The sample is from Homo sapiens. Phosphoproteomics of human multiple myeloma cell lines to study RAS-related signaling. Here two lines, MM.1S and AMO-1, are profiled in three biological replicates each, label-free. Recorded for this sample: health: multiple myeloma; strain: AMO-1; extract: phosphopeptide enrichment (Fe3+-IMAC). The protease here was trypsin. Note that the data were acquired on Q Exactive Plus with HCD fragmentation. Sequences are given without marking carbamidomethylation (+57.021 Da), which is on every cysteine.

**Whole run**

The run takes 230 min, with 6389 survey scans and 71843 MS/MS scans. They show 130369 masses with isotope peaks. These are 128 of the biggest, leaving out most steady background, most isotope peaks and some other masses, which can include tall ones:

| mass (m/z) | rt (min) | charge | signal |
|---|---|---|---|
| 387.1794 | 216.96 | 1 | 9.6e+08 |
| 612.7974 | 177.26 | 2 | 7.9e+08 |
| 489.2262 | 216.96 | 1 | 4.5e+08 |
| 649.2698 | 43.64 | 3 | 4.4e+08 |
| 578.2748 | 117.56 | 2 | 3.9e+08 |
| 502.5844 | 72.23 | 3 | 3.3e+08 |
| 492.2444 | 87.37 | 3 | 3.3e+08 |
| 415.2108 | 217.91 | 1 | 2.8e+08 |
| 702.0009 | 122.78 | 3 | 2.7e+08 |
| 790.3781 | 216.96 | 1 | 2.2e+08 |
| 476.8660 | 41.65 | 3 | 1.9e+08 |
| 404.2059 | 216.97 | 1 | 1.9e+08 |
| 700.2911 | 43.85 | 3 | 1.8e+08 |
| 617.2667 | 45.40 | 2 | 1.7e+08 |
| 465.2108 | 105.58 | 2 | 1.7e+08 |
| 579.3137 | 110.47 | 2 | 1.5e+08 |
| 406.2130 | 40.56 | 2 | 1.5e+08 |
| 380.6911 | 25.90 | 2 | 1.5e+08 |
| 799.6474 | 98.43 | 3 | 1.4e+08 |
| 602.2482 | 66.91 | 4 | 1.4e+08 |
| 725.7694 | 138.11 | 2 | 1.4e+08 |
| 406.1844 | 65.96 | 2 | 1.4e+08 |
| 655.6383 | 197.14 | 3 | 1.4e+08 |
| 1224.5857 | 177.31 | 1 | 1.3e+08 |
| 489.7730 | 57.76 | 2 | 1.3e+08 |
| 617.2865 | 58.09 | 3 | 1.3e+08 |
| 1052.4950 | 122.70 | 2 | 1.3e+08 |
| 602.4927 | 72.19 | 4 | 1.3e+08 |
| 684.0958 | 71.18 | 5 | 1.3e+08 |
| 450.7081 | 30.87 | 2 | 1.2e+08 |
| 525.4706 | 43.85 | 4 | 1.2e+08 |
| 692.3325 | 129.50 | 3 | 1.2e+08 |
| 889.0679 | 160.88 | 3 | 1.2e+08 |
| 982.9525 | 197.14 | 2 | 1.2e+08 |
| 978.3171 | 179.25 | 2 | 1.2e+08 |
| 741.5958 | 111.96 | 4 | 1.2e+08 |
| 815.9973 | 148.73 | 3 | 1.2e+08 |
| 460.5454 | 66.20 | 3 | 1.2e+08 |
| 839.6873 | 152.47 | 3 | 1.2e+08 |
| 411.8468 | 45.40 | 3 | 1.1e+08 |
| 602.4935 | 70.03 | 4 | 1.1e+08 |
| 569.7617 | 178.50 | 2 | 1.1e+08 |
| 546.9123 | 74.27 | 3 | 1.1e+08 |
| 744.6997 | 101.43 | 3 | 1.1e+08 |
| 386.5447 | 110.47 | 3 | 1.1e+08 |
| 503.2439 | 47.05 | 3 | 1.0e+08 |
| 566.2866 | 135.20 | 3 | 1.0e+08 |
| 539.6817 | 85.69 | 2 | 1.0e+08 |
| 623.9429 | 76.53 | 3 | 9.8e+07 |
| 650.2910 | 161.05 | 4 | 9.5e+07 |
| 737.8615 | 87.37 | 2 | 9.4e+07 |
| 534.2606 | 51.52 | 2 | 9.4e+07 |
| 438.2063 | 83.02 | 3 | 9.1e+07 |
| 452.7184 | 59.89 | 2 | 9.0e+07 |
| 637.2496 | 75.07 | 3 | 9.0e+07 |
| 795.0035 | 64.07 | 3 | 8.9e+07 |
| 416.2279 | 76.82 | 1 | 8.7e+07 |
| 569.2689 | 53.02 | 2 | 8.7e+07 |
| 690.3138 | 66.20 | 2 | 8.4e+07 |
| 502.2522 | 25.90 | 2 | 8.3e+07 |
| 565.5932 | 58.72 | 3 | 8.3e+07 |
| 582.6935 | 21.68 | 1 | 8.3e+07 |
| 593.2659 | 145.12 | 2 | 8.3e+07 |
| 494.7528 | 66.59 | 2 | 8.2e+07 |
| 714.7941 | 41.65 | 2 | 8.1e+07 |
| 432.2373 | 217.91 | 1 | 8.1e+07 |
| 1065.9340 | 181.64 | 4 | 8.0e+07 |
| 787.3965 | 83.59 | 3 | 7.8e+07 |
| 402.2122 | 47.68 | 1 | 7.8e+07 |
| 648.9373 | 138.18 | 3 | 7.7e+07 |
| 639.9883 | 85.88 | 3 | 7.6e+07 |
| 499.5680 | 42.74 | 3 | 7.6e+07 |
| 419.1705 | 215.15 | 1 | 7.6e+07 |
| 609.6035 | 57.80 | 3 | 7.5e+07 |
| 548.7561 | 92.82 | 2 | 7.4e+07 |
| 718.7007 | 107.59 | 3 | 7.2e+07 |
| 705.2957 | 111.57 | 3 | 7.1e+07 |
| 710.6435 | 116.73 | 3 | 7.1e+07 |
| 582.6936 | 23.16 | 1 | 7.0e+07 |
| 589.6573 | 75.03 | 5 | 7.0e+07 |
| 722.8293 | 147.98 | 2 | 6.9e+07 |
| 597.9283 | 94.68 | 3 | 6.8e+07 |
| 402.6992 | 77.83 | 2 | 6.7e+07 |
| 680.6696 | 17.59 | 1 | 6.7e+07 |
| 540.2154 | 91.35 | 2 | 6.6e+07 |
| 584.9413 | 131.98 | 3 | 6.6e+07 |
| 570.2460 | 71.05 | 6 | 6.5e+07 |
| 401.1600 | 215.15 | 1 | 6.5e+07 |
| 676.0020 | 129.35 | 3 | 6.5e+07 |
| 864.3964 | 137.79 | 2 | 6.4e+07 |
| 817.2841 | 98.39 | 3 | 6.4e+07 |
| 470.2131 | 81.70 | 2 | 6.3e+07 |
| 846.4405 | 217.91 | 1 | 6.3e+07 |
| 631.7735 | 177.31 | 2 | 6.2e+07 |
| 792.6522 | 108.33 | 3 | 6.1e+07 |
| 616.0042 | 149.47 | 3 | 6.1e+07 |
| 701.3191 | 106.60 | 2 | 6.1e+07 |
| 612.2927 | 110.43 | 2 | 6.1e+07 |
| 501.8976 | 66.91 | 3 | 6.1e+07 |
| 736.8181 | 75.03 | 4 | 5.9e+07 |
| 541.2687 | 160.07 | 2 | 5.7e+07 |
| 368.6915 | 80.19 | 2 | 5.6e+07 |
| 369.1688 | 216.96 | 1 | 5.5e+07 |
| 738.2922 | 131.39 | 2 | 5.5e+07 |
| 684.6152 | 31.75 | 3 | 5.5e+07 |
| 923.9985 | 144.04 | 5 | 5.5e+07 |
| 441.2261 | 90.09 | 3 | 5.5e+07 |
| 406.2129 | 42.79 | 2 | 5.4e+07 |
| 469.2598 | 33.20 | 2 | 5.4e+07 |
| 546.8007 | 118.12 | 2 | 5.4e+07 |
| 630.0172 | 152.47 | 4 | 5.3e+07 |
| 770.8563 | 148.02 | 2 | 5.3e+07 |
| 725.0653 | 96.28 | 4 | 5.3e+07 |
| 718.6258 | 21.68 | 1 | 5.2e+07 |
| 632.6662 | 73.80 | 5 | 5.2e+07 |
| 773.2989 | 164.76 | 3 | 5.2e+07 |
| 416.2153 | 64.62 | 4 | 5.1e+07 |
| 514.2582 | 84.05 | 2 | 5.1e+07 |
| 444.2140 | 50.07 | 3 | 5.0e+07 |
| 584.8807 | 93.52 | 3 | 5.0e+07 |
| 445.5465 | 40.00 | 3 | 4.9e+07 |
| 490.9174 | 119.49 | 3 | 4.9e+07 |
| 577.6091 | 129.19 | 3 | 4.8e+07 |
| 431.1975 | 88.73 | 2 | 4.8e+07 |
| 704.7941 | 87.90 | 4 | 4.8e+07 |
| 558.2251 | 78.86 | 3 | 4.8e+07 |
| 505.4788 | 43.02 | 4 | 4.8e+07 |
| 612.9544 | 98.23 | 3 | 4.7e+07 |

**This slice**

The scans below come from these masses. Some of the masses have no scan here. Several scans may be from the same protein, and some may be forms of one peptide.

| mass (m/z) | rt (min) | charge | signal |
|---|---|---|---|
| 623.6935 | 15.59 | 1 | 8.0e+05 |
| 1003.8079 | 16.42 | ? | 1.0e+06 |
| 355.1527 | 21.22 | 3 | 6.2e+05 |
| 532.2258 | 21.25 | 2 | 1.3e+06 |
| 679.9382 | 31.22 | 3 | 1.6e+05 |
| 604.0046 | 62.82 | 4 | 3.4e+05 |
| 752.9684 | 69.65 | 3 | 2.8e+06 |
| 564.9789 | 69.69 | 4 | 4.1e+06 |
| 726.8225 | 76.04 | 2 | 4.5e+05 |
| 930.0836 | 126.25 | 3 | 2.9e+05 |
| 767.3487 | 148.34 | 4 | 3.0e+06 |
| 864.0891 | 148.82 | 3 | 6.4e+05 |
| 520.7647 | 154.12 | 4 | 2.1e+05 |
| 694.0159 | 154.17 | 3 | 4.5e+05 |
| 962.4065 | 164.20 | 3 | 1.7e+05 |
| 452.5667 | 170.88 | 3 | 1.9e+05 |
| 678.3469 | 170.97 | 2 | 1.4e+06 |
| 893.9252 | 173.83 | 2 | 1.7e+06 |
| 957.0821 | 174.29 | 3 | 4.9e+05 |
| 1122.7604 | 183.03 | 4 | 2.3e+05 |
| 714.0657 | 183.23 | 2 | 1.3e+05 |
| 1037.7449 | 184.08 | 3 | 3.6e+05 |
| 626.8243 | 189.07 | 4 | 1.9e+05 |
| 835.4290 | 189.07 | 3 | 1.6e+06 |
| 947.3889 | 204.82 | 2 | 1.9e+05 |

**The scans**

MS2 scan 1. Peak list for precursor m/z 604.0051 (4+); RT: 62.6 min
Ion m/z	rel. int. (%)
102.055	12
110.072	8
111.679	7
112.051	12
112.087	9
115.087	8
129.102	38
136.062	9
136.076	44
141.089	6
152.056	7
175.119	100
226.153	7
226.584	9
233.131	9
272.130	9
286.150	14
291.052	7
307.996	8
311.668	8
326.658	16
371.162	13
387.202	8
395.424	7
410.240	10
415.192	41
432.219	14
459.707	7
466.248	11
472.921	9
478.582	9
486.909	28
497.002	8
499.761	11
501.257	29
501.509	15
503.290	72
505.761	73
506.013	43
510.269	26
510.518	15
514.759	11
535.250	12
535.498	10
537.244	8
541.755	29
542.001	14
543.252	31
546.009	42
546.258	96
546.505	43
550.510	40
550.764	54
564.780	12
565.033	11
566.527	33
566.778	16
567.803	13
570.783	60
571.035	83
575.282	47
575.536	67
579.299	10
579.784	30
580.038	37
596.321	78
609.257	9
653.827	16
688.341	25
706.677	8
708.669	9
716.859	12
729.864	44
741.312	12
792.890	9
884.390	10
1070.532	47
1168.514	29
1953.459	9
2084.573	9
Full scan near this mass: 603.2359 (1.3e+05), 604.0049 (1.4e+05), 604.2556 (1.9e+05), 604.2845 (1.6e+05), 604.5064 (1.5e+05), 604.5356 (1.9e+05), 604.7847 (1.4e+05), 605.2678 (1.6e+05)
Identified fragments: y1 at 175.119; y6++ at 410.240; y8++ at 503.290; y9++ at 567.803; y10++ at 596.321; y11++ at 653.827; b2 at 286.150; b3 at 415.192; b4 at 543.252; b4++ at 272.130; y12-H3PO4++ at 688.341; b6-H3PO4 at 741.312; b6-H3PO4++ at 371.162; a3 at 387.202; Imm-E at 102.055; Imm-H at 110.072; Imm-R-NH3 at 112.087
Ranked matches: {"REEQT[Phospho]DTS[Phospho]DGESVTHHIRR": "90%", "REEQT[Phospho]DT[Phospho]SDGESVTHHIRR": "5%"}
Positional isomers that this scan does not fully resolve.

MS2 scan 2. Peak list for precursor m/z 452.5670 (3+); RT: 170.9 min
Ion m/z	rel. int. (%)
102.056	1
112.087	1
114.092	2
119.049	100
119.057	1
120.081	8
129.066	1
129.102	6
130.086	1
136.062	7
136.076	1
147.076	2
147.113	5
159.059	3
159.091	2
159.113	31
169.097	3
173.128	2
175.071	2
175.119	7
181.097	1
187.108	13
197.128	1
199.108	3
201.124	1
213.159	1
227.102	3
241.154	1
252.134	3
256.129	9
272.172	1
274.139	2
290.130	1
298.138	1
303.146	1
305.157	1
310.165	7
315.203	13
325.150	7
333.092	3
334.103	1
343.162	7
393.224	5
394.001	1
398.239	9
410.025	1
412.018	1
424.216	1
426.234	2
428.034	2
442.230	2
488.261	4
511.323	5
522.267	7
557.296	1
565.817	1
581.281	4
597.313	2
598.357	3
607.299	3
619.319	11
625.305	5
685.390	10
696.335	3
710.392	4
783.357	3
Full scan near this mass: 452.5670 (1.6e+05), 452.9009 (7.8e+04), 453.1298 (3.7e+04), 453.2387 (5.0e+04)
Identified fragments: y1 at 147.113; y3 at 315.203; y5++ at 305.157; y6 at 696.335; y7 at 783.357; b2 at 187.108; b3 at 274.139; y1-H2O at 129.102; y1-NH3 at 130.086; y2-NH3 at 201.124; y4-H3PO4 at 398.239; y5-H3PO4 at 511.323; y6-H3PO4 at 598.357; y7-H3PO4 at 685.390; b2-H2O at 169.097; b3-H2O at 256.129; b4-H2O at 343.162; b5-H2O at 442.230; a2 at 159.113
Ranked matches: {"SVSSVLSSLT[Phospho]PAK": "98%"}

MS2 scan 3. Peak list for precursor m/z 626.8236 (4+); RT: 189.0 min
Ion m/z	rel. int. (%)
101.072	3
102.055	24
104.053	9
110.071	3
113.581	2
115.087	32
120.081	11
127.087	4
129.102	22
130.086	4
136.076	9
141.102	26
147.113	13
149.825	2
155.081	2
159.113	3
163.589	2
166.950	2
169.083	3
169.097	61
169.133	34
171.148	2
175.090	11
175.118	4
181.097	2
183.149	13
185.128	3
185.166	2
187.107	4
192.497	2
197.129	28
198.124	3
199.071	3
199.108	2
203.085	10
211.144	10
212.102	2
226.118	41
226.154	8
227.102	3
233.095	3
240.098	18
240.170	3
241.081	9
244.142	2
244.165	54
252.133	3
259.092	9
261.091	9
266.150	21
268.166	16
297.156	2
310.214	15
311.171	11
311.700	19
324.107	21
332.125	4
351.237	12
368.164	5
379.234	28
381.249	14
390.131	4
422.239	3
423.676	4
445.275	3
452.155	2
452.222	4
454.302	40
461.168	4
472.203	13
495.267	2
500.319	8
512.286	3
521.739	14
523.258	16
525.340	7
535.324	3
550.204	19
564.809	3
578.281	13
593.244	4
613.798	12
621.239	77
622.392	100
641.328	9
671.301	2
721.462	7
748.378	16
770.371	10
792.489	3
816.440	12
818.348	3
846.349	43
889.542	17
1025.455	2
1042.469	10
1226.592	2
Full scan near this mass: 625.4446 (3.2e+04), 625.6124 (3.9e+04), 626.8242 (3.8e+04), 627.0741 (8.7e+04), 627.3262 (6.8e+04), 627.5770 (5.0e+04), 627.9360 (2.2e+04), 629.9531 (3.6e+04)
Identified fragments: y1 at 147.113; y2 at 244.165; y4 at 454.302; y5 at 525.340; y6 at 622.392; y6++ at 311.700; y7 at 721.462; y8 at 792.489; y9 at 889.542; y9++ at 445.275; b2 at 324.107; b4 at 550.204; b5 at 621.239; b7 at 846.349; b7++ at 423.676; b8++ at 472.203; b9 at 1042.469; b9++ at 521.739; b10++ at 578.281; b11 at 1226.592; b11++ at 613.798; y1-H2O at 129.102; y1-NH3 at 130.086; y2-H2O at 226.154; b4-H3PO4 at 452.222; b5-H3PO4 at 523.258; b7-H3PO4 at 748.378; b11-H3PO4++ at 564.809; a5 at 593.244; int AP-CO at 141.102; int AP at 169.097; int PV-CO at 169.133; int AM-CO at 175.090; int PL-CO at 183.149; int IA at 185.128; int PV at 197.129; int PQ-CO at 198.124; int PE-CO at 199.108; int AM at 203.085; int PL at 211.144; int PQ at 226.118; int PE at 227.102; int ME-CO at 233.095; int EE-H2O at 241.081; int EE at 259.092; int ME at 261.091; int PAP at 266.150; int PAV at 268.166; int APQ at 297.156; int PVI at 310.214; int AME at 332.125; int PAPL at 379.234; int PVIA at 381.249; int MEE at 390.131; int PQPV at 422.239; int AMEE at 461.168; int PVIAM at 512.286; int PQPVI at 535.324; int PVIAME at 641.328; Imm-Q at 101.072; Imm-E at 102.055; Imm-M at 104.053
Ranked matches: {"RS[Phospho]PEAPQPVIAMEEPAVPAPLPK": "99%"}

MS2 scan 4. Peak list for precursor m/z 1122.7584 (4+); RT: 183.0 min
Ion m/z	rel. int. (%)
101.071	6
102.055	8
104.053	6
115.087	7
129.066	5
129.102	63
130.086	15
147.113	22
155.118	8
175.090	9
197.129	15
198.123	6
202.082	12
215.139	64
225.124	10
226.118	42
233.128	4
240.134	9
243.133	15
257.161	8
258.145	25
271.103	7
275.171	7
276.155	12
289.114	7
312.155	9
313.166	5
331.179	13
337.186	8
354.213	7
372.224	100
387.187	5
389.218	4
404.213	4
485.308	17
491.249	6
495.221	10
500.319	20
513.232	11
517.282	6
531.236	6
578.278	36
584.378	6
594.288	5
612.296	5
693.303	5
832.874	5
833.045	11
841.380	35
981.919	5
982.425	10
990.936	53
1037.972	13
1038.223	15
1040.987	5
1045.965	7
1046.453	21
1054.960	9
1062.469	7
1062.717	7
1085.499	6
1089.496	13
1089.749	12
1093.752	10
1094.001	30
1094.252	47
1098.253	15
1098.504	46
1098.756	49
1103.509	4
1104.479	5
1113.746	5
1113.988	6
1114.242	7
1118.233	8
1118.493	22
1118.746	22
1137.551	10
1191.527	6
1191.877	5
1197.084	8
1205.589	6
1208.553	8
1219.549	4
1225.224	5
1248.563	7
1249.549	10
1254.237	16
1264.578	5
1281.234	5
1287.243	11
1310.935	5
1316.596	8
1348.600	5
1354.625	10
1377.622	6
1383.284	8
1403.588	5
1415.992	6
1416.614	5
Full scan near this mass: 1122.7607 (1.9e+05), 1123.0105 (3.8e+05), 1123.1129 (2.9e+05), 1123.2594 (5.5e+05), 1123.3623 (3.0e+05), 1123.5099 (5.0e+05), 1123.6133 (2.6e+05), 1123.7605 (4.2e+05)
Identified fragments: y1 at 147.113; y2 at 276.155; y3 at 404.213; y4 at 491.249; y5 at 578.278; y6 at 693.303; y11 at 1208.553; y15++ at 841.380; y18++ at 990.936; y19++ at 1054.960; y22+++ at 833.045; b2 at 243.133; b5 at 531.236; b10 at 1137.551; y1-H2O at 129.102; y1-NH3 at 130.086; y2-H2O at 258.145; y3-NH3 at 387.187; y11-NH3 at 1191.527; y15-NH3++ at 832.874; y18-H2O++ at 981.919; y18-NH3++ at 982.425; y19-H2O++ at 1045.965; y19-NH3++ at 1046.453; b2-H2O at 225.124; b3-H2O at 312.155; b5-H2O at 513.232; b6-H2O at 612.296; b22-H3PO4++ at 1205.589; a1 at 102.055; a2 at 215.139; parent-H3PO4++++ at 1098.253; parent-NH3++++ at 1118.493; int SNS-H2O at 271.103; int SNS at 289.114; int KQP at 354.213; int PYK at 389.218; Imm-Q at 101.071; Imm-M at 104.053; parent-H3PO4++++ iso1 at 1098.504; parent-H3PO4++++ iso2 at 1098.756; parent-NH3++++ iso1 at 1118.746
Ranked matches: {"ELSNSVSTYRPFGLGSES[Phospho]PYKQPSDGMERPSSLMDSSQEK": "60%", "ELSNSVSTYRPFGLGS[Phospho]ESPYKQPSDGMERPSSLMDSSQEK": "15%"}
Positional isomers that this scan does not fully resolve.

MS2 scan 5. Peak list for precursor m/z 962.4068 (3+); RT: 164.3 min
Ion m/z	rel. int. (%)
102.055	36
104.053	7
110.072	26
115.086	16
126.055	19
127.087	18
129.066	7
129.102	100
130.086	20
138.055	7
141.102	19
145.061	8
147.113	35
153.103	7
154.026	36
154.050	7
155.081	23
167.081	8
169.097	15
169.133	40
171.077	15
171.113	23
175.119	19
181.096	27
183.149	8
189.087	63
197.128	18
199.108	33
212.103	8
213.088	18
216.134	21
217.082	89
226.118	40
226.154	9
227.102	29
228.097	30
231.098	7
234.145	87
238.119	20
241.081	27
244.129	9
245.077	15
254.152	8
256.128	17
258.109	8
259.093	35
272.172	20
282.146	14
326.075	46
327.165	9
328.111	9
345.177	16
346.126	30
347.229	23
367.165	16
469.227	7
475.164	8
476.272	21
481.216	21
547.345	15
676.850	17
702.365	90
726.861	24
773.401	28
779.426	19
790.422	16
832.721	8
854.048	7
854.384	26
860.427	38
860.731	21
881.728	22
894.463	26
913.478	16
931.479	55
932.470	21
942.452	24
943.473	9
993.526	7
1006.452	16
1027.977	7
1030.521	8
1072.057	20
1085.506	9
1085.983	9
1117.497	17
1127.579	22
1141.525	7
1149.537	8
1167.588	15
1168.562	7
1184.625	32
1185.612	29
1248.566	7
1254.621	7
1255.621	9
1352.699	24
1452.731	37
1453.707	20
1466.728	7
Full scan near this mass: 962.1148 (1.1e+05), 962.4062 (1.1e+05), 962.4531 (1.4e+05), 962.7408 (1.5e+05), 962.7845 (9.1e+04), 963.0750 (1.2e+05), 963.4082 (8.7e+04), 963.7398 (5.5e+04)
Identified fragments: y1 at 147.113; y2 at 234.145; y3 at 347.229; y5 at 547.345; y7 at 779.426; y8 at 894.463; y9 at 993.526; y11 at 1167.588; y12 at 1254.621; y14 at 1452.731; y14++ at 726.861; y20++ at 1117.497; y23+++ at 854.048; b2 at 145.061; b3 at 326.075; y1-H2O at 129.102; y1-NH3 at 130.086; y2-H2O at 216.134; b3-H3PO4 at 228.097; int PTQ at 327.165; Imm-E at 102.055; Imm-M at 104.053; y12 iso1 at 1255.621
Ranked matches: {"SGT[Phospho]PTQDEM[Oxidation]M[Oxidation]DKPTSSSVDTMSLLSK": "85%", "S[Phospho]GTPTQDEM[Oxidation]M[Oxidation]DKPTSSSVDTMSLLSK": "10%"}
Positional isomers that this scan does not fully resolve.

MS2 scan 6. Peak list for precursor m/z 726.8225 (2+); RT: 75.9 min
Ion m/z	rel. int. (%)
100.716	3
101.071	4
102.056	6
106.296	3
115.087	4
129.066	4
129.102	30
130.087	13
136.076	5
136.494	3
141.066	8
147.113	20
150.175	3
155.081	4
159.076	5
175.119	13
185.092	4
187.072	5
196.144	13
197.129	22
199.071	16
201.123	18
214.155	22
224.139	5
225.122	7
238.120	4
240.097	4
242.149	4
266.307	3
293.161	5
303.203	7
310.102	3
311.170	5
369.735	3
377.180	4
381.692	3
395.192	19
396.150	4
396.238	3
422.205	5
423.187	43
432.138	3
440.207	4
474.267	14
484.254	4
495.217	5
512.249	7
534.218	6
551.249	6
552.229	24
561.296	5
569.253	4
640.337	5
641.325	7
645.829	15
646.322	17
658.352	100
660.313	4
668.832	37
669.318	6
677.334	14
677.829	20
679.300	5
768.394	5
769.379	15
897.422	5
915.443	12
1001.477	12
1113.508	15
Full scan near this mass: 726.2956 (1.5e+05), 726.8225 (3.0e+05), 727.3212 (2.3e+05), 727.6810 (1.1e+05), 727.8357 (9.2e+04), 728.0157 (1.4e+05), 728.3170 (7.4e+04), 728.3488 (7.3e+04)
Identified fragments: y1 at 147.113; y3 at 303.203; y5 at 474.267; y6 at 561.296; y7 at 658.352; b2 at 242.149; y1-H2O at 129.102; y1-NH3 at 130.087; y7-H2O at 640.337; y7-NH3 at 641.325; y8-H2O at 768.394; y8-NH3 at 769.379; y11-H3PO4 at 1113.508; b2-H2O at 224.139; b2-NH3 at 225.122; b3-H3PO4 at 311.170; b5-H3PO4 at 569.253; a1 at 101.071; a2 at 214.155; parent-H3PO4++ at 677.829; int PSGNGV at 512.249; Imm-E at 102.056
Ranked matches: {"QLS[Phospho]EEQPSGNGVK": "99%"}

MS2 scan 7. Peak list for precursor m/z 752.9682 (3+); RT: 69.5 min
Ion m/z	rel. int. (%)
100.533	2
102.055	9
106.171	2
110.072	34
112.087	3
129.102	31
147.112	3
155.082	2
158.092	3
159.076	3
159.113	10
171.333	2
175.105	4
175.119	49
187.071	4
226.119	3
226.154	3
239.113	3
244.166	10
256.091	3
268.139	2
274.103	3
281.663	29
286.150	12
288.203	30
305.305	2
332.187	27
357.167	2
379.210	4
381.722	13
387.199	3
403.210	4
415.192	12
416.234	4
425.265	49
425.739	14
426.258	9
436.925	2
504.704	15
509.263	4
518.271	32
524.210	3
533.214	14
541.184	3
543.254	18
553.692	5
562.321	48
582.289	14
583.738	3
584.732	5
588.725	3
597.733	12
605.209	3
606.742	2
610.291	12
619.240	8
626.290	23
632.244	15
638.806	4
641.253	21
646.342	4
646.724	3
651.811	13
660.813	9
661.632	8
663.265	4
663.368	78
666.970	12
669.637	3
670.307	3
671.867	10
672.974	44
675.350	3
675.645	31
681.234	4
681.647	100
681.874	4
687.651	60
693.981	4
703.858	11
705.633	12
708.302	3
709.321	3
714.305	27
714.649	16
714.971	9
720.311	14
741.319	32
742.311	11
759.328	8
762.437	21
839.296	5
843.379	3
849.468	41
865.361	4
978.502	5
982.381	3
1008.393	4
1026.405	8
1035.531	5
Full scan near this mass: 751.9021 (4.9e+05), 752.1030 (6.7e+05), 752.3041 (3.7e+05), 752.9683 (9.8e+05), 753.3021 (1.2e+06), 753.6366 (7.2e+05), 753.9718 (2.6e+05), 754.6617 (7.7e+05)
Compared with scan 1, the neutral mass is about 156.11 Da lighter. Shared peaks include that scan's b2, b3, b4 and y1. Moved by the same mass, divided by the ion's charge: scan 1's y6++ to 332.187 (y5++ here), y10++ to 518.271 (y9++ here).
Identified fragments: y1 at 175.119; y2 at 288.203; y3 at 425.265; y4 at 562.321; y4++ at 281.663; y5 at 663.368; y5++ at 332.187; y6 at 762.437; y6++ at 381.722; y7 at 849.468; y8 at 978.502; y9 at 1035.531; y9++ at 518.271; b2 at 286.150; b3 at 415.192; b4 at 543.254; b6 at 839.296; y1-NH3 at 158.092; y5-NH3 at 646.342; y7-H2O++ at 416.234; y9-H2O++ at 509.263; y11-H3PO4++ at 610.291; y12-H3PO4++ at 660.813; b2-H2O at 268.139; b5-H3PO4 at 626.290; b6-H3PO4 at 741.319; a3 at 387.199; parent-H3PO4+++ at 720.311; int GE-CO at 159.076; int GE at 187.071; int TH at 239.113; int GES-H2O at 256.091; int GES at 274.103; Imm-E at 102.055; Imm-H at 110.072; Imm-R-NH3 at 112.087
Ranked matches: {"REEQT[Phospho]DTS[Phospho]DGESVTHHIR": "90%", "REEQT[Phospho]DT[Phospho]SDGESVTHHIR": "5%"}
Positional isomers that this scan does not fully resolve.

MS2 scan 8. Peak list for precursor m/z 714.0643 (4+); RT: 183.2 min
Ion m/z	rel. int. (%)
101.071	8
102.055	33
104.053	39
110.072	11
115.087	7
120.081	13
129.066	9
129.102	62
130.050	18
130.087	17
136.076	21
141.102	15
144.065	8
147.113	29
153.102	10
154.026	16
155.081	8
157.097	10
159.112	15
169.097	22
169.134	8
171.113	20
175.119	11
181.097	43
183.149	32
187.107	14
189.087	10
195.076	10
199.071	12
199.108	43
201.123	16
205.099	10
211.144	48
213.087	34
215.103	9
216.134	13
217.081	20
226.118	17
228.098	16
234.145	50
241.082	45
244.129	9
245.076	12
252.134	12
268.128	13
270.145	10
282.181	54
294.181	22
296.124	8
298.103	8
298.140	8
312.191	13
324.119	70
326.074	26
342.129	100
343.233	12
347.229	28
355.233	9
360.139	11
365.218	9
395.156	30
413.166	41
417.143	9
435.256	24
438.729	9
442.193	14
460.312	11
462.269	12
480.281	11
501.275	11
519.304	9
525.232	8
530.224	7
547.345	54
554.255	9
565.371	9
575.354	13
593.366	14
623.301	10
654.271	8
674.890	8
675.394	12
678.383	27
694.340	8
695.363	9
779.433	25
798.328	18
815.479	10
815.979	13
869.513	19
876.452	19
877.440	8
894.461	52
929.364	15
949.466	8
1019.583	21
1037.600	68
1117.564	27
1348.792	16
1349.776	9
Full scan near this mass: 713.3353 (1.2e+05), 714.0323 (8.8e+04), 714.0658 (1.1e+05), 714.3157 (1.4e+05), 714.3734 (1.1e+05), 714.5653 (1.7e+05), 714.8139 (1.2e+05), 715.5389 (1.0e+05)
Against scan 5, this peptide measures about 31.97 Da lighter. The peaks in common include scan 5's b3, y1, y2, y3, y5, y7 and y8.
Identified fragments: y1 at 147.113; y2 at 234.145; y3 at 347.229; y4 at 460.312; y5 at 547.345; y6 at 678.383; y7 at 779.433; y8 at 894.461; b3 at 326.074; y1-H2O at 129.102; y1-NH3 at 130.087; y2-H2O at 216.134; y8-H2O at 876.452; y8-NH3 at 877.440; y8-H2O++ at 438.729; b3-H3PO4 at 228.098; b6-H3PO4 at 554.255; b8-H3PO4 at 798.328; b9-H3PO4 at 929.364; int PTQD at 442.193; Imm-Q at 101.071; Imm-E at 102.055; Imm-M at 104.053
Ranked matches: {"SGT[Phospho]PTQDEMMDKPTSSSVDTMSLLSK": "65%", "S[Phospho]GTPTQDEMMDKPTSSSVDTMSLLSK": "25%"}
Positional isomers that this scan does not fully resolve.

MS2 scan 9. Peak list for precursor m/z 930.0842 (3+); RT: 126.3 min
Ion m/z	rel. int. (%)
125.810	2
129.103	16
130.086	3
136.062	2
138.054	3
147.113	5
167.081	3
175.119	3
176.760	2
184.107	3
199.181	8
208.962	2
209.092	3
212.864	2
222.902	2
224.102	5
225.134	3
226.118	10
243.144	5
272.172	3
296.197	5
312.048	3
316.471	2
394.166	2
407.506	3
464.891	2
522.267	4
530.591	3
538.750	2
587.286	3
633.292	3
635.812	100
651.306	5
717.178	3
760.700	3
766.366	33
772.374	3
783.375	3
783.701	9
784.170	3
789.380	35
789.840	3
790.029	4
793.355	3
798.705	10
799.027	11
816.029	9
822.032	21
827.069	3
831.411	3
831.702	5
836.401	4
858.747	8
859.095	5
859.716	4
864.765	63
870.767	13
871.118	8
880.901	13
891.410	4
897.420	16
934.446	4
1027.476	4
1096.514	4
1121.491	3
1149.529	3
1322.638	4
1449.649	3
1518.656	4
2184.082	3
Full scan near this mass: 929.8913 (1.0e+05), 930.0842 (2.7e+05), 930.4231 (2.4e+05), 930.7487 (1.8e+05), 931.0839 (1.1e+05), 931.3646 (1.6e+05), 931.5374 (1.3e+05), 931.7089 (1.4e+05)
Identified fragments: y1 at 175.119; y2 at 272.172; y4 at 522.267; y5 at 651.306; y9++ at 538.750; y10++ at 587.286; y11++ at 635.812; y15++ at 891.410; y21++ at 1149.529; y22+++ at 799.027; b3 at 394.166; y5-H2O at 633.292; y17-H3PO4++ at 934.446; b3-H3PO4 at 296.197; a2 at 199.181; parent-H3PO4+++ at 897.420
Ranked matches: {"IIS[Phospho]PGSSTPSSTRS[Phospho]PPPGRDESYPR": "70%", "IIS[Phospho]PGSSTPSS[Phospho]TRSPPPGRDESYPR": "10%"}
Positional isomers that this scan does not fully resolve.

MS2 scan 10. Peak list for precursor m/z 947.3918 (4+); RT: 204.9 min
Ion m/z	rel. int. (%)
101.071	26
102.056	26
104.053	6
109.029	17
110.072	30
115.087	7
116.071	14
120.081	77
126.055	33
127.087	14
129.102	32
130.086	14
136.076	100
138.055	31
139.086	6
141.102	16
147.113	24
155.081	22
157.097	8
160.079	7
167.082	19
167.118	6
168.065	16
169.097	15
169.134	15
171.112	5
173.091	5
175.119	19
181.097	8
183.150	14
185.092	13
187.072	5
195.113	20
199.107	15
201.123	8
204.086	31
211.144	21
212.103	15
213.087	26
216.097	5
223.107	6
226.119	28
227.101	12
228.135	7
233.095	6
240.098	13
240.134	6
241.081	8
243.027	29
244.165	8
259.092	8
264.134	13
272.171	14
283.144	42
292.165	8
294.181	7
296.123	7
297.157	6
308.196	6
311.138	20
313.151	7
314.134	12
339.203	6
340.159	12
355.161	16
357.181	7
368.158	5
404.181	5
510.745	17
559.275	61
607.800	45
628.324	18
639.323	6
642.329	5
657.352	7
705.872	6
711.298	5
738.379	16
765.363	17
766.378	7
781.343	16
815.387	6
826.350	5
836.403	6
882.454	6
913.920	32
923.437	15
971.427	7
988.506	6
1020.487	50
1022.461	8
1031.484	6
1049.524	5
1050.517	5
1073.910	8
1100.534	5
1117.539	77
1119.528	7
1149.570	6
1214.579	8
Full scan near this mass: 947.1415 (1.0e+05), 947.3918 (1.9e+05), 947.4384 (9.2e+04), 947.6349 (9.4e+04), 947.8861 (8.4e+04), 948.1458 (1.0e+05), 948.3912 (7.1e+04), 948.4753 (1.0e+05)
Identified fragments: y1 at 147.113; y6 at 765.363; y7 at 836.403; y8 at 923.437; y9 at 1020.487; y9++ at 510.745; y10 at 1117.539; y10++ at 559.275; y11 at 1214.579; y11++ at 607.800; b2 at 311.138; b6 at 711.298; y1-H2O at 129.102; y1-NH3 at 130.086; a2 at 283.144; int PPP at 292.165; int PDT-H2O at 296.123; int PDT at 314.134; Imm-Q at 101.071; Imm-E at 102.056; Imm-M at 104.053; Imm-F at 120.081; Imm-Y at 136.076
Ranked matches: {"FYPDTSFQEDEDYRDFEY[Phospho]SGPPPSAMMNLEK via the M+1 peak": "25%", "FYPDTSFQEDEDYRDFEYS[Phospho]GPPPSAMMNLEK via the M+1 peak": "20%", "FYPDTSFQEDEDY[Phospho]RDFEYSGPPPSAMMNLEK via the M+1 peak": "20%", "FYPDTS[Phospho]FQEDEDYRDFEYSGPPPSAMMNLEK via the M+1 peak": "15%"}
Positional isomers that this scan does not fully resolve.

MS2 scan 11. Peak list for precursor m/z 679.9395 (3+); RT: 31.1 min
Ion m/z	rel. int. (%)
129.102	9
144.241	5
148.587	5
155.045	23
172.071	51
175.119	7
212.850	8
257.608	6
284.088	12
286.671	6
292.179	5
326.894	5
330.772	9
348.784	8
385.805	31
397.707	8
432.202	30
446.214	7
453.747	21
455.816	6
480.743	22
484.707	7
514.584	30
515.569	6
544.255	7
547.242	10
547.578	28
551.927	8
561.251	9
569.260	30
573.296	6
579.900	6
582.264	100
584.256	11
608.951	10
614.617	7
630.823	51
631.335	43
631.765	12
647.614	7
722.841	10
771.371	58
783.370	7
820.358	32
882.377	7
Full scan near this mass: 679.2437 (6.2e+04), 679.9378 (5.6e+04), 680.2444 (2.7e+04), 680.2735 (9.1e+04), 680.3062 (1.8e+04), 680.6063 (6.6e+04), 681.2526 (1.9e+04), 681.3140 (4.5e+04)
Identified fragments: y1 at 175.119; y3 at 432.202; y4 at 569.260; y6++ at 397.707; y14+++ at 579.900; b2 at 172.071; y8-H3PO4++ at 480.743; y14-H3PO4++ at 820.358; b2-NH3 at 155.045; b3-NH3 at 284.088; b9-H3PO4 at 882.377
Ranked matches: {"GNEPGSDRS[Phospho]PS[Phospho]PKHPCR": "65%", "GNEPGS[Phospho]DRSPS[Phospho]PKHPCR": "25%"}
Positional isomers that this scan does not fully resolve.

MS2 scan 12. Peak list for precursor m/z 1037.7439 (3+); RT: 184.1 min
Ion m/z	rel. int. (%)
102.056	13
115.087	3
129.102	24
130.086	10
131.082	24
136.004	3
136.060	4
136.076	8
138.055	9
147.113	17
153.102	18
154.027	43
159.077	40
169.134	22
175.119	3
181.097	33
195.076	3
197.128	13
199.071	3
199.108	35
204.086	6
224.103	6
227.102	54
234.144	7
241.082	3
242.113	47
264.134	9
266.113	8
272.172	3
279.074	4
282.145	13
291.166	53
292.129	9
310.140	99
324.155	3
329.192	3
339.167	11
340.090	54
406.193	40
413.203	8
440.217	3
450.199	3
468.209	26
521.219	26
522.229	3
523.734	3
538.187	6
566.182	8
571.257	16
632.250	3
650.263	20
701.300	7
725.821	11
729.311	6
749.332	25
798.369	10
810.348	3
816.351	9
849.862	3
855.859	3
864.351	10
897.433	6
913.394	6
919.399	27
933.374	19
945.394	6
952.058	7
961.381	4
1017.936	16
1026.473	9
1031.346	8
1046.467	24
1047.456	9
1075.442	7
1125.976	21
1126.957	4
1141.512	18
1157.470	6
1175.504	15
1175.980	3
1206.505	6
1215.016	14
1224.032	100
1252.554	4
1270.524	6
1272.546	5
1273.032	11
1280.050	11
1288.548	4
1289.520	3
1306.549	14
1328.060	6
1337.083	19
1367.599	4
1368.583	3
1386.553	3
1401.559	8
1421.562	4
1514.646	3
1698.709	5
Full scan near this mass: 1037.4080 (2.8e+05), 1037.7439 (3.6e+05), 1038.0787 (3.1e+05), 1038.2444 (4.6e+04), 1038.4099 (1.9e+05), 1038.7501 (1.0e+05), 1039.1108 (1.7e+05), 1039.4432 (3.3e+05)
Identified fragments: y1 at 147.113; y2 at 234.144; y3 at 291.166; y4 at 406.193; y5 at 521.219; y6 at 650.263; y7 at 749.332; y8 at 864.351; y9 at 1031.346; b2 at 159.077; b3 at 340.090; b5 at 566.182; y1-H2O at 129.102; y1-NH3 at 130.086; y6-H2O at 632.250; y9-H3PO4 at 933.374; y10-H3PO4 at 1046.467; y10-H3PO4++ at 523.734; y11-H3PO4 at 1175.504; y12-H3PO4 at 1306.549; y13-H3PO4 at 1421.562; y18-H3PO4++ at 1017.936; y19-H3PO4++ at 1075.442; y20-H3PO4++ at 1125.976; y22-H3PO4++ at 1224.032; y23-H3PO4++ at 1288.548; y24-H3PO4++ at 1337.083; b3-H3PO4 at 242.113; b4-H3PO4 at 339.167; b5-H3PO4 at 468.209; a2 at 131.082; a5 at 538.187; int PV-CO at 169.134; int PV at 197.128; int PE-CO at 199.108; int PE at 227.102; int T[Phospho]P at 279.074; int PEP at 324.155; int PVTD at 413.203; Imm-E at 102.056
Ranked matches: {"SAT[Phospho]PEPVTDNRDVEDMELS[Phospho]DVEDDGSK via the M+1 peak": "95%"}

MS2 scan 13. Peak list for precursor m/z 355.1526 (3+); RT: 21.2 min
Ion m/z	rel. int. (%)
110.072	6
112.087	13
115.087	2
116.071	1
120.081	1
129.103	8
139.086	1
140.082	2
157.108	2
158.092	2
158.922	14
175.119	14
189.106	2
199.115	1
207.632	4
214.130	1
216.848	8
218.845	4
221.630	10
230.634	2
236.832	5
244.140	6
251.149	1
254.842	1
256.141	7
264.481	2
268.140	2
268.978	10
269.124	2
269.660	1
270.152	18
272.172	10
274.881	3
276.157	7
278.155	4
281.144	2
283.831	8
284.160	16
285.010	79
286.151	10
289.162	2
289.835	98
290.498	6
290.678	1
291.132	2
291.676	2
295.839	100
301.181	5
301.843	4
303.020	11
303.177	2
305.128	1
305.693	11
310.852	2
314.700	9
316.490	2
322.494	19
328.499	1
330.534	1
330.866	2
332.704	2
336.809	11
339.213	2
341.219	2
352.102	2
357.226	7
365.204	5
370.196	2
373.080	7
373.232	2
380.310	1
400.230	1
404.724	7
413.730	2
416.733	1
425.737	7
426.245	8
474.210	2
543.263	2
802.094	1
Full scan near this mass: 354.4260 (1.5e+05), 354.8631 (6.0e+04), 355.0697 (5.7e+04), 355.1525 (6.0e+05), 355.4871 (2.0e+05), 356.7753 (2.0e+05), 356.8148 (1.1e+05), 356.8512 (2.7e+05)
Identified fragments: y1 at 175.119; b2 at 286.151; b3++ at 221.630; b4++ at 305.128; y1-H2O at 157.108; y1-NH3 at 158.092; y2-H3PO4 at 244.140; y3-H3PO4 at 357.226; b2-H2O at 268.140; b2-NH3 at 269.124; b4-H3PO4++ at 256.141; parent-H3PO4+++ at 322.494; Imm-R-NH3 at 112.087
Ranked matches: {"RERS[Phospho]LS[Phospho]R": "90%"}

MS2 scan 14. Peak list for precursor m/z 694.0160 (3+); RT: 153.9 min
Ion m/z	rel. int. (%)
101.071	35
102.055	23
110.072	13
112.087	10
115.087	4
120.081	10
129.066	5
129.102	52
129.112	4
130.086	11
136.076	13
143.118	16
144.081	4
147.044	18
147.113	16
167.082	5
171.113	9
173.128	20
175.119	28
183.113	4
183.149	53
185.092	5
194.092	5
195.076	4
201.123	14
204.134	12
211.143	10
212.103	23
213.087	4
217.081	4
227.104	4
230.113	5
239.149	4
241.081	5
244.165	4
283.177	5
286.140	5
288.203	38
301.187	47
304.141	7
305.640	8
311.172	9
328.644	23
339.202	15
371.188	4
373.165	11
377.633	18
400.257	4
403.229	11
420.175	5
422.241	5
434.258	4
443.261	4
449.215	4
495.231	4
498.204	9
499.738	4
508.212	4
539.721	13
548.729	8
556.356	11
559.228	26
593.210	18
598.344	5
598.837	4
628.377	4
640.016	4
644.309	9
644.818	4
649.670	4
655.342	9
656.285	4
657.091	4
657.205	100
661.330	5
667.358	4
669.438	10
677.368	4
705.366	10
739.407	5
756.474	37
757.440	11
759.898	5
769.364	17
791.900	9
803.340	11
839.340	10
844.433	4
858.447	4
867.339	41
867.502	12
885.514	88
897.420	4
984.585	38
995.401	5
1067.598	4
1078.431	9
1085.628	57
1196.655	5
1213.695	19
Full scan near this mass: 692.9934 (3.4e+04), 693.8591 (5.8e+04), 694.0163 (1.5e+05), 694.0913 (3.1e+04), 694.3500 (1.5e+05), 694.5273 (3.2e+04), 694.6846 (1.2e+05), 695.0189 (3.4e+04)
Identified fragments: y1 at 147.113; y2 at 204.134; y3 at 301.187; y4 at 400.257; y5 at 556.356; y6 at 669.438; y7 at 756.474; y8 at 885.514; y8++ at 443.261; y9 at 984.585; y10 at 1085.628; y11 at 1213.695; b2 at 304.141; b5 at 657.205; b6++ at 377.633; b7 at 867.339; b8 at 995.401; b8++ at 498.204; b9++ at 548.729; y1-H2O at 129.102; y1-NH3 at 130.086; y3-H2O at 283.177; y8-H2O at 867.502; y8-H2O++ at 434.258; y11-NH3 at 1196.655; y11-H2O++ at 598.344; y11-NH3++ at 598.837; b3-H3PO4 at 373.165; b5-H3PO4 at 559.228; b5-CH4SO at 593.210; b6-H3PO4 at 656.285; b6-H3PO4++ at 328.644; b7-H3PO4 at 769.364; b7-CH4SO at 803.340; b8-H3PO4 at 897.420; b8-H3PO4++ at 449.215; b9-H2O at 1078.431; b9-H3PO4++ at 499.738; b9-H2O++ at 539.721; b14-H3PO4++ at 791.900; a1 at 129.112; int TV-CO at 173.128; int TV-H2O at 183.113; int PI-CO at 183.149; int TV at 201.123; int PI at 211.143; int QT-H2O at 212.103; int ES at 217.081; int EP at 227.104; int QT at 230.113; int PIQ at 339.202; Imm-Q at 101.071; Imm-E at 102.055; Imm-R-NH3 at 112.087
Ranked matches: {"RM[Oxidation]S[Phospho]GEPIQTVESIRVPGK": "99%"}

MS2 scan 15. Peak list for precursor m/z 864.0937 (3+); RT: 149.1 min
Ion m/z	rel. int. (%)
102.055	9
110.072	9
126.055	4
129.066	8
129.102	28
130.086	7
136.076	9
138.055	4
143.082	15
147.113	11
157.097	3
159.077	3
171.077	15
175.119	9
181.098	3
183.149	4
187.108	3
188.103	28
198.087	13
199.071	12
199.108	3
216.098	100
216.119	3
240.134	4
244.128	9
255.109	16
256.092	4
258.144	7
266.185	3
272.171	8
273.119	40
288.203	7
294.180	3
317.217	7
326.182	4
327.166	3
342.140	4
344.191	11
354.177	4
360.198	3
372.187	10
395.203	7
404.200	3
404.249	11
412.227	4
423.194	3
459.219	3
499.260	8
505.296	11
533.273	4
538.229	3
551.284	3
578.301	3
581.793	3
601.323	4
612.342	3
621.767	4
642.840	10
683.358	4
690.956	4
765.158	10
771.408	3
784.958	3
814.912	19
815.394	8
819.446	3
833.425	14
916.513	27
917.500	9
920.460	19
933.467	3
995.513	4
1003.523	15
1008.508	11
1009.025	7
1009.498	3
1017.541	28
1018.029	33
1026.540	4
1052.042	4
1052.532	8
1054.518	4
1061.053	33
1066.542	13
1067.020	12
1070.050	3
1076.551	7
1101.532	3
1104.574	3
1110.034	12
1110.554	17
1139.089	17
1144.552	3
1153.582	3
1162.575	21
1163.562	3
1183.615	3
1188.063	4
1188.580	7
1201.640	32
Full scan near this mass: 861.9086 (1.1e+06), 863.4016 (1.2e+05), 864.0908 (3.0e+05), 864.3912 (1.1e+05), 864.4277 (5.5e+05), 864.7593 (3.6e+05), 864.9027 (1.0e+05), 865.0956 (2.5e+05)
Identified fragments: y1 at 147.113; y3 at 317.217; y4 at 404.249; y5 at 505.296; y8 at 819.446; y9 at 916.513; y11 at 1104.574; y12 at 1201.640; y12++ at 601.323; y22++ at 1110.034; b2 at 216.098; b3 at 273.119; b4 at 372.187; b5 at 459.219; b11 at 1054.518; y1-H2O at 129.102; y1-NH3 at 130.086; y12-H2O at 1183.615; y13-H3PO4++ at 642.840; y21-H3PO4++ at 1017.541; y22-H3PO4++ at 1061.053; y22-NH3++ at 1101.532; y24-H3PO4++ at 1139.089; b2-H2O at 198.087; b2-NH3 at 199.071; b3-H2O at 255.109; b3-NH3 at 256.092; b4-H2O at 354.177; a2 at 188.103; a4 at 344.191; int GV at 157.097; int TG at 159.077; int PT-H2O at 181.098; int VS at 187.108; int PT at 199.108; int TGV-H2O at 240.134; int GVS at 244.128; int TGV at 258.144; int PASR at 412.227
Ranked matches: {"NTGVSPASRPSPGT[Phospho]PTSPSNLTSGLK": "90%", "NTGVSPASRPS[Phospho]PGTPTSPSNLTSGLK": "10%"}
Positional isomers that this scan does not fully resolve.

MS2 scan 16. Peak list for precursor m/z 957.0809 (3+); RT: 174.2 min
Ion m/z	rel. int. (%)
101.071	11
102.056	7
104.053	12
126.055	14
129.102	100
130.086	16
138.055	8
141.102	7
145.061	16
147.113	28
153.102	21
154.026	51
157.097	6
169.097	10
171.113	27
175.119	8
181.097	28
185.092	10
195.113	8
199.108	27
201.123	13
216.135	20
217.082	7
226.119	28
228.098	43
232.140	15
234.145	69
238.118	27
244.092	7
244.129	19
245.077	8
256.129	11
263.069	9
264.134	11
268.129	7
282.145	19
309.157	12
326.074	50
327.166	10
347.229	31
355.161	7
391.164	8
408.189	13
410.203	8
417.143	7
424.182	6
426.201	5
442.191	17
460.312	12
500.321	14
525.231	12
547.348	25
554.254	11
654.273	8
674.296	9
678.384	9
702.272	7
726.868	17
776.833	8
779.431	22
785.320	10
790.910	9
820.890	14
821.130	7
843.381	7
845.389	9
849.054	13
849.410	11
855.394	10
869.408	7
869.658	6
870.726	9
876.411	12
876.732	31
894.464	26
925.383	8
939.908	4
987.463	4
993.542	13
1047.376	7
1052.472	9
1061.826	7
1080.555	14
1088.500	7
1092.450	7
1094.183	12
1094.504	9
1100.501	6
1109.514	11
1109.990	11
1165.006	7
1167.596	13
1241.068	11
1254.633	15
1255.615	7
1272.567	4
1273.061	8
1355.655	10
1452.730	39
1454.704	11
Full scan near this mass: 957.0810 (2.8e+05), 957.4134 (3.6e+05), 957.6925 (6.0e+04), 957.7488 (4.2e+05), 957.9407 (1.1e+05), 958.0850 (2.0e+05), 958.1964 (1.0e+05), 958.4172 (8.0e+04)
Identified fragments: y1 at 147.113; y2 at 234.145; y3 at 347.229; y4 at 460.312; y5 at 547.348; y6 at 678.384; y7 at 779.431; y8 at 894.464; y9 at 993.542; y10 at 1080.555; y11 at 1167.596; y12 at 1254.633; y13 at 1355.655; y14 at 1452.730; y14++ at 726.868; y15++ at 790.910; y18++ at 987.463; y20++ at 1109.514; y23++ at 1272.567; b2 at 145.061; b3 at 326.074; y1-H2O at 129.102; y1-NH3 at 130.086; y2-H2O at 216.135; y20-H2O++ at 1100.501; y21-NH3++ at 1165.006; b3-H3PO4 at 228.098; b5-H3PO4 at 426.201; b6-H3PO4 at 554.254; int PTQ-H2O at 309.157; int PTQ at 327.166; int M[Oxidation]DK at 391.164; int PTQD at 442.191; int PTQDEM at 702.272; Imm-Q at 101.071; Imm-E at 102.056; Imm-M at 104.053; y23++ iso1 at 1273.061
Ranked matches: {"SGT[Phospho]PTQDEMM[Oxidation]DKPTSSSVDTMSLLSK": "50%", "SGT[Phospho]PTQDEM[Oxidation]MDKPTSSSVDTMSLLSK": "45%"}
Positional isomers that this scan does not fully resolve.

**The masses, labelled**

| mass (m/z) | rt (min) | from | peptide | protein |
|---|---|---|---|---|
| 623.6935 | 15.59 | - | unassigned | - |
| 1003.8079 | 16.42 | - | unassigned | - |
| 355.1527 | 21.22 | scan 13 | RERS[Phospho]LS[Phospho]R | SRSF3 |
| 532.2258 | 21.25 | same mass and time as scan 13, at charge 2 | RERS[Phospho]LS[Phospho]R | SRSF3 |
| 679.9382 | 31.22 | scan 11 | GNEPGSDRS[Phospho]PS[Phospho]PKHPCR (site uncertain) | a variant or close relative of RPRD2 |
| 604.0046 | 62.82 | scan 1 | REEQT[Phospho]DTS[Phospho]DGESVTHHIRR (site uncertain) | GNL1 |
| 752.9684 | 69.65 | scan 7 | REEQT[Phospho]DTS[Phospho]DGESVTHHIR (site uncertain) | GNL1 |
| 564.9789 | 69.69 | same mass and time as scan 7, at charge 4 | REEQT[Phospho]DTS[Phospho]DGESVTHHIR (site uncertain) | GNL1 |
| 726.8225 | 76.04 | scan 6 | QLS[Phospho]EEQPSGNGVK | PCIF1 |
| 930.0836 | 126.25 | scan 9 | IIS[Phospho]PGSSTPSSTRS[Phospho]PPPGRDESYPR (uncertain) | RPRD2, if the peptide is right |
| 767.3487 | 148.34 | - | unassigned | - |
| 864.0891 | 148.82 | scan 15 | NTGVSPASRPSPGT[Phospho]PTSPSNLTSGLK (site uncertain) | RPRD2 |
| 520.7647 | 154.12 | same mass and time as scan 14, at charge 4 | RM[Oxidation]S[Phospho]GEPIQTVESIRVPGK | RPRD2 |
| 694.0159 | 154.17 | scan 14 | RM[Oxidation]S[Phospho]GEPIQTVESIRVPGK | RPRD2 |
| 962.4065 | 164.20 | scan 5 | SGT[Phospho]PTQDEM[Oxidation]M[Oxidation]DKPTSSSVDTMSLLSK (site uncertain) | RPRD2 |
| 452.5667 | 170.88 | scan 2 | SVSSVLSSLT[Phospho]PAK | MTA1 |
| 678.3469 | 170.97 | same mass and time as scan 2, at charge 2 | SVSSVLSSLT[Phospho]PAK | MTA1 |
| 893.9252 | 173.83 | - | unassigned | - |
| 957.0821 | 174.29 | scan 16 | SGT[Phospho]PTQDEMM[Oxidation]DKPTSSSVDTMSLLSK (site uncertain) | RPRD2 |
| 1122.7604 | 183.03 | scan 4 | ELSNSVSTYRPFGLGSES[Phospho]PYKQPSDGMERPSSLMDSSQEK (uncertain) | RPRD2, if the peptide is right |
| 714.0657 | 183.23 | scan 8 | SGT[Phospho]PTQDEMMDKPTSSSVDTMSLLSK (site uncertain) | RPRD2 |
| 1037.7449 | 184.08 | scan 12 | SAT[Phospho]PEPVTDNRDVEDMELS[Phospho]DVEDDGSK via the M+1 peak | RPRD2 |
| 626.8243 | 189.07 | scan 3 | RS[Phospho]PEAPQPVIAMEEPAVPAPLPK | HCLS1 |
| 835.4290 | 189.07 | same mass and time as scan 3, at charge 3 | RS[Phospho]PEAPQPVIAMEEPAVPAPLPK | HCLS1 |
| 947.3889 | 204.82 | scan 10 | FYPDTSFQEDEDYRDFEY[Phospho]SGPPPSAMMNLEK via the M+1 peak (only a guess) | RPRD2, if the peptide is right |

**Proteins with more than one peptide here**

- Scans 1 and 7: 2 peptides of Guanine nucleotide-binding protein-like 1 (GNL1, P36915). These scans cover residues 44-62 of its 607 residues.
- Scans 5, 8, 11, 12, 14, 15 and 16: 5 peptides of Regulation of nuclear pre-mRNA domain-containing protein 2 (RPRD2, Q5VT52) or of its close relatives. Scans 4, 9 and 10 may belong here too.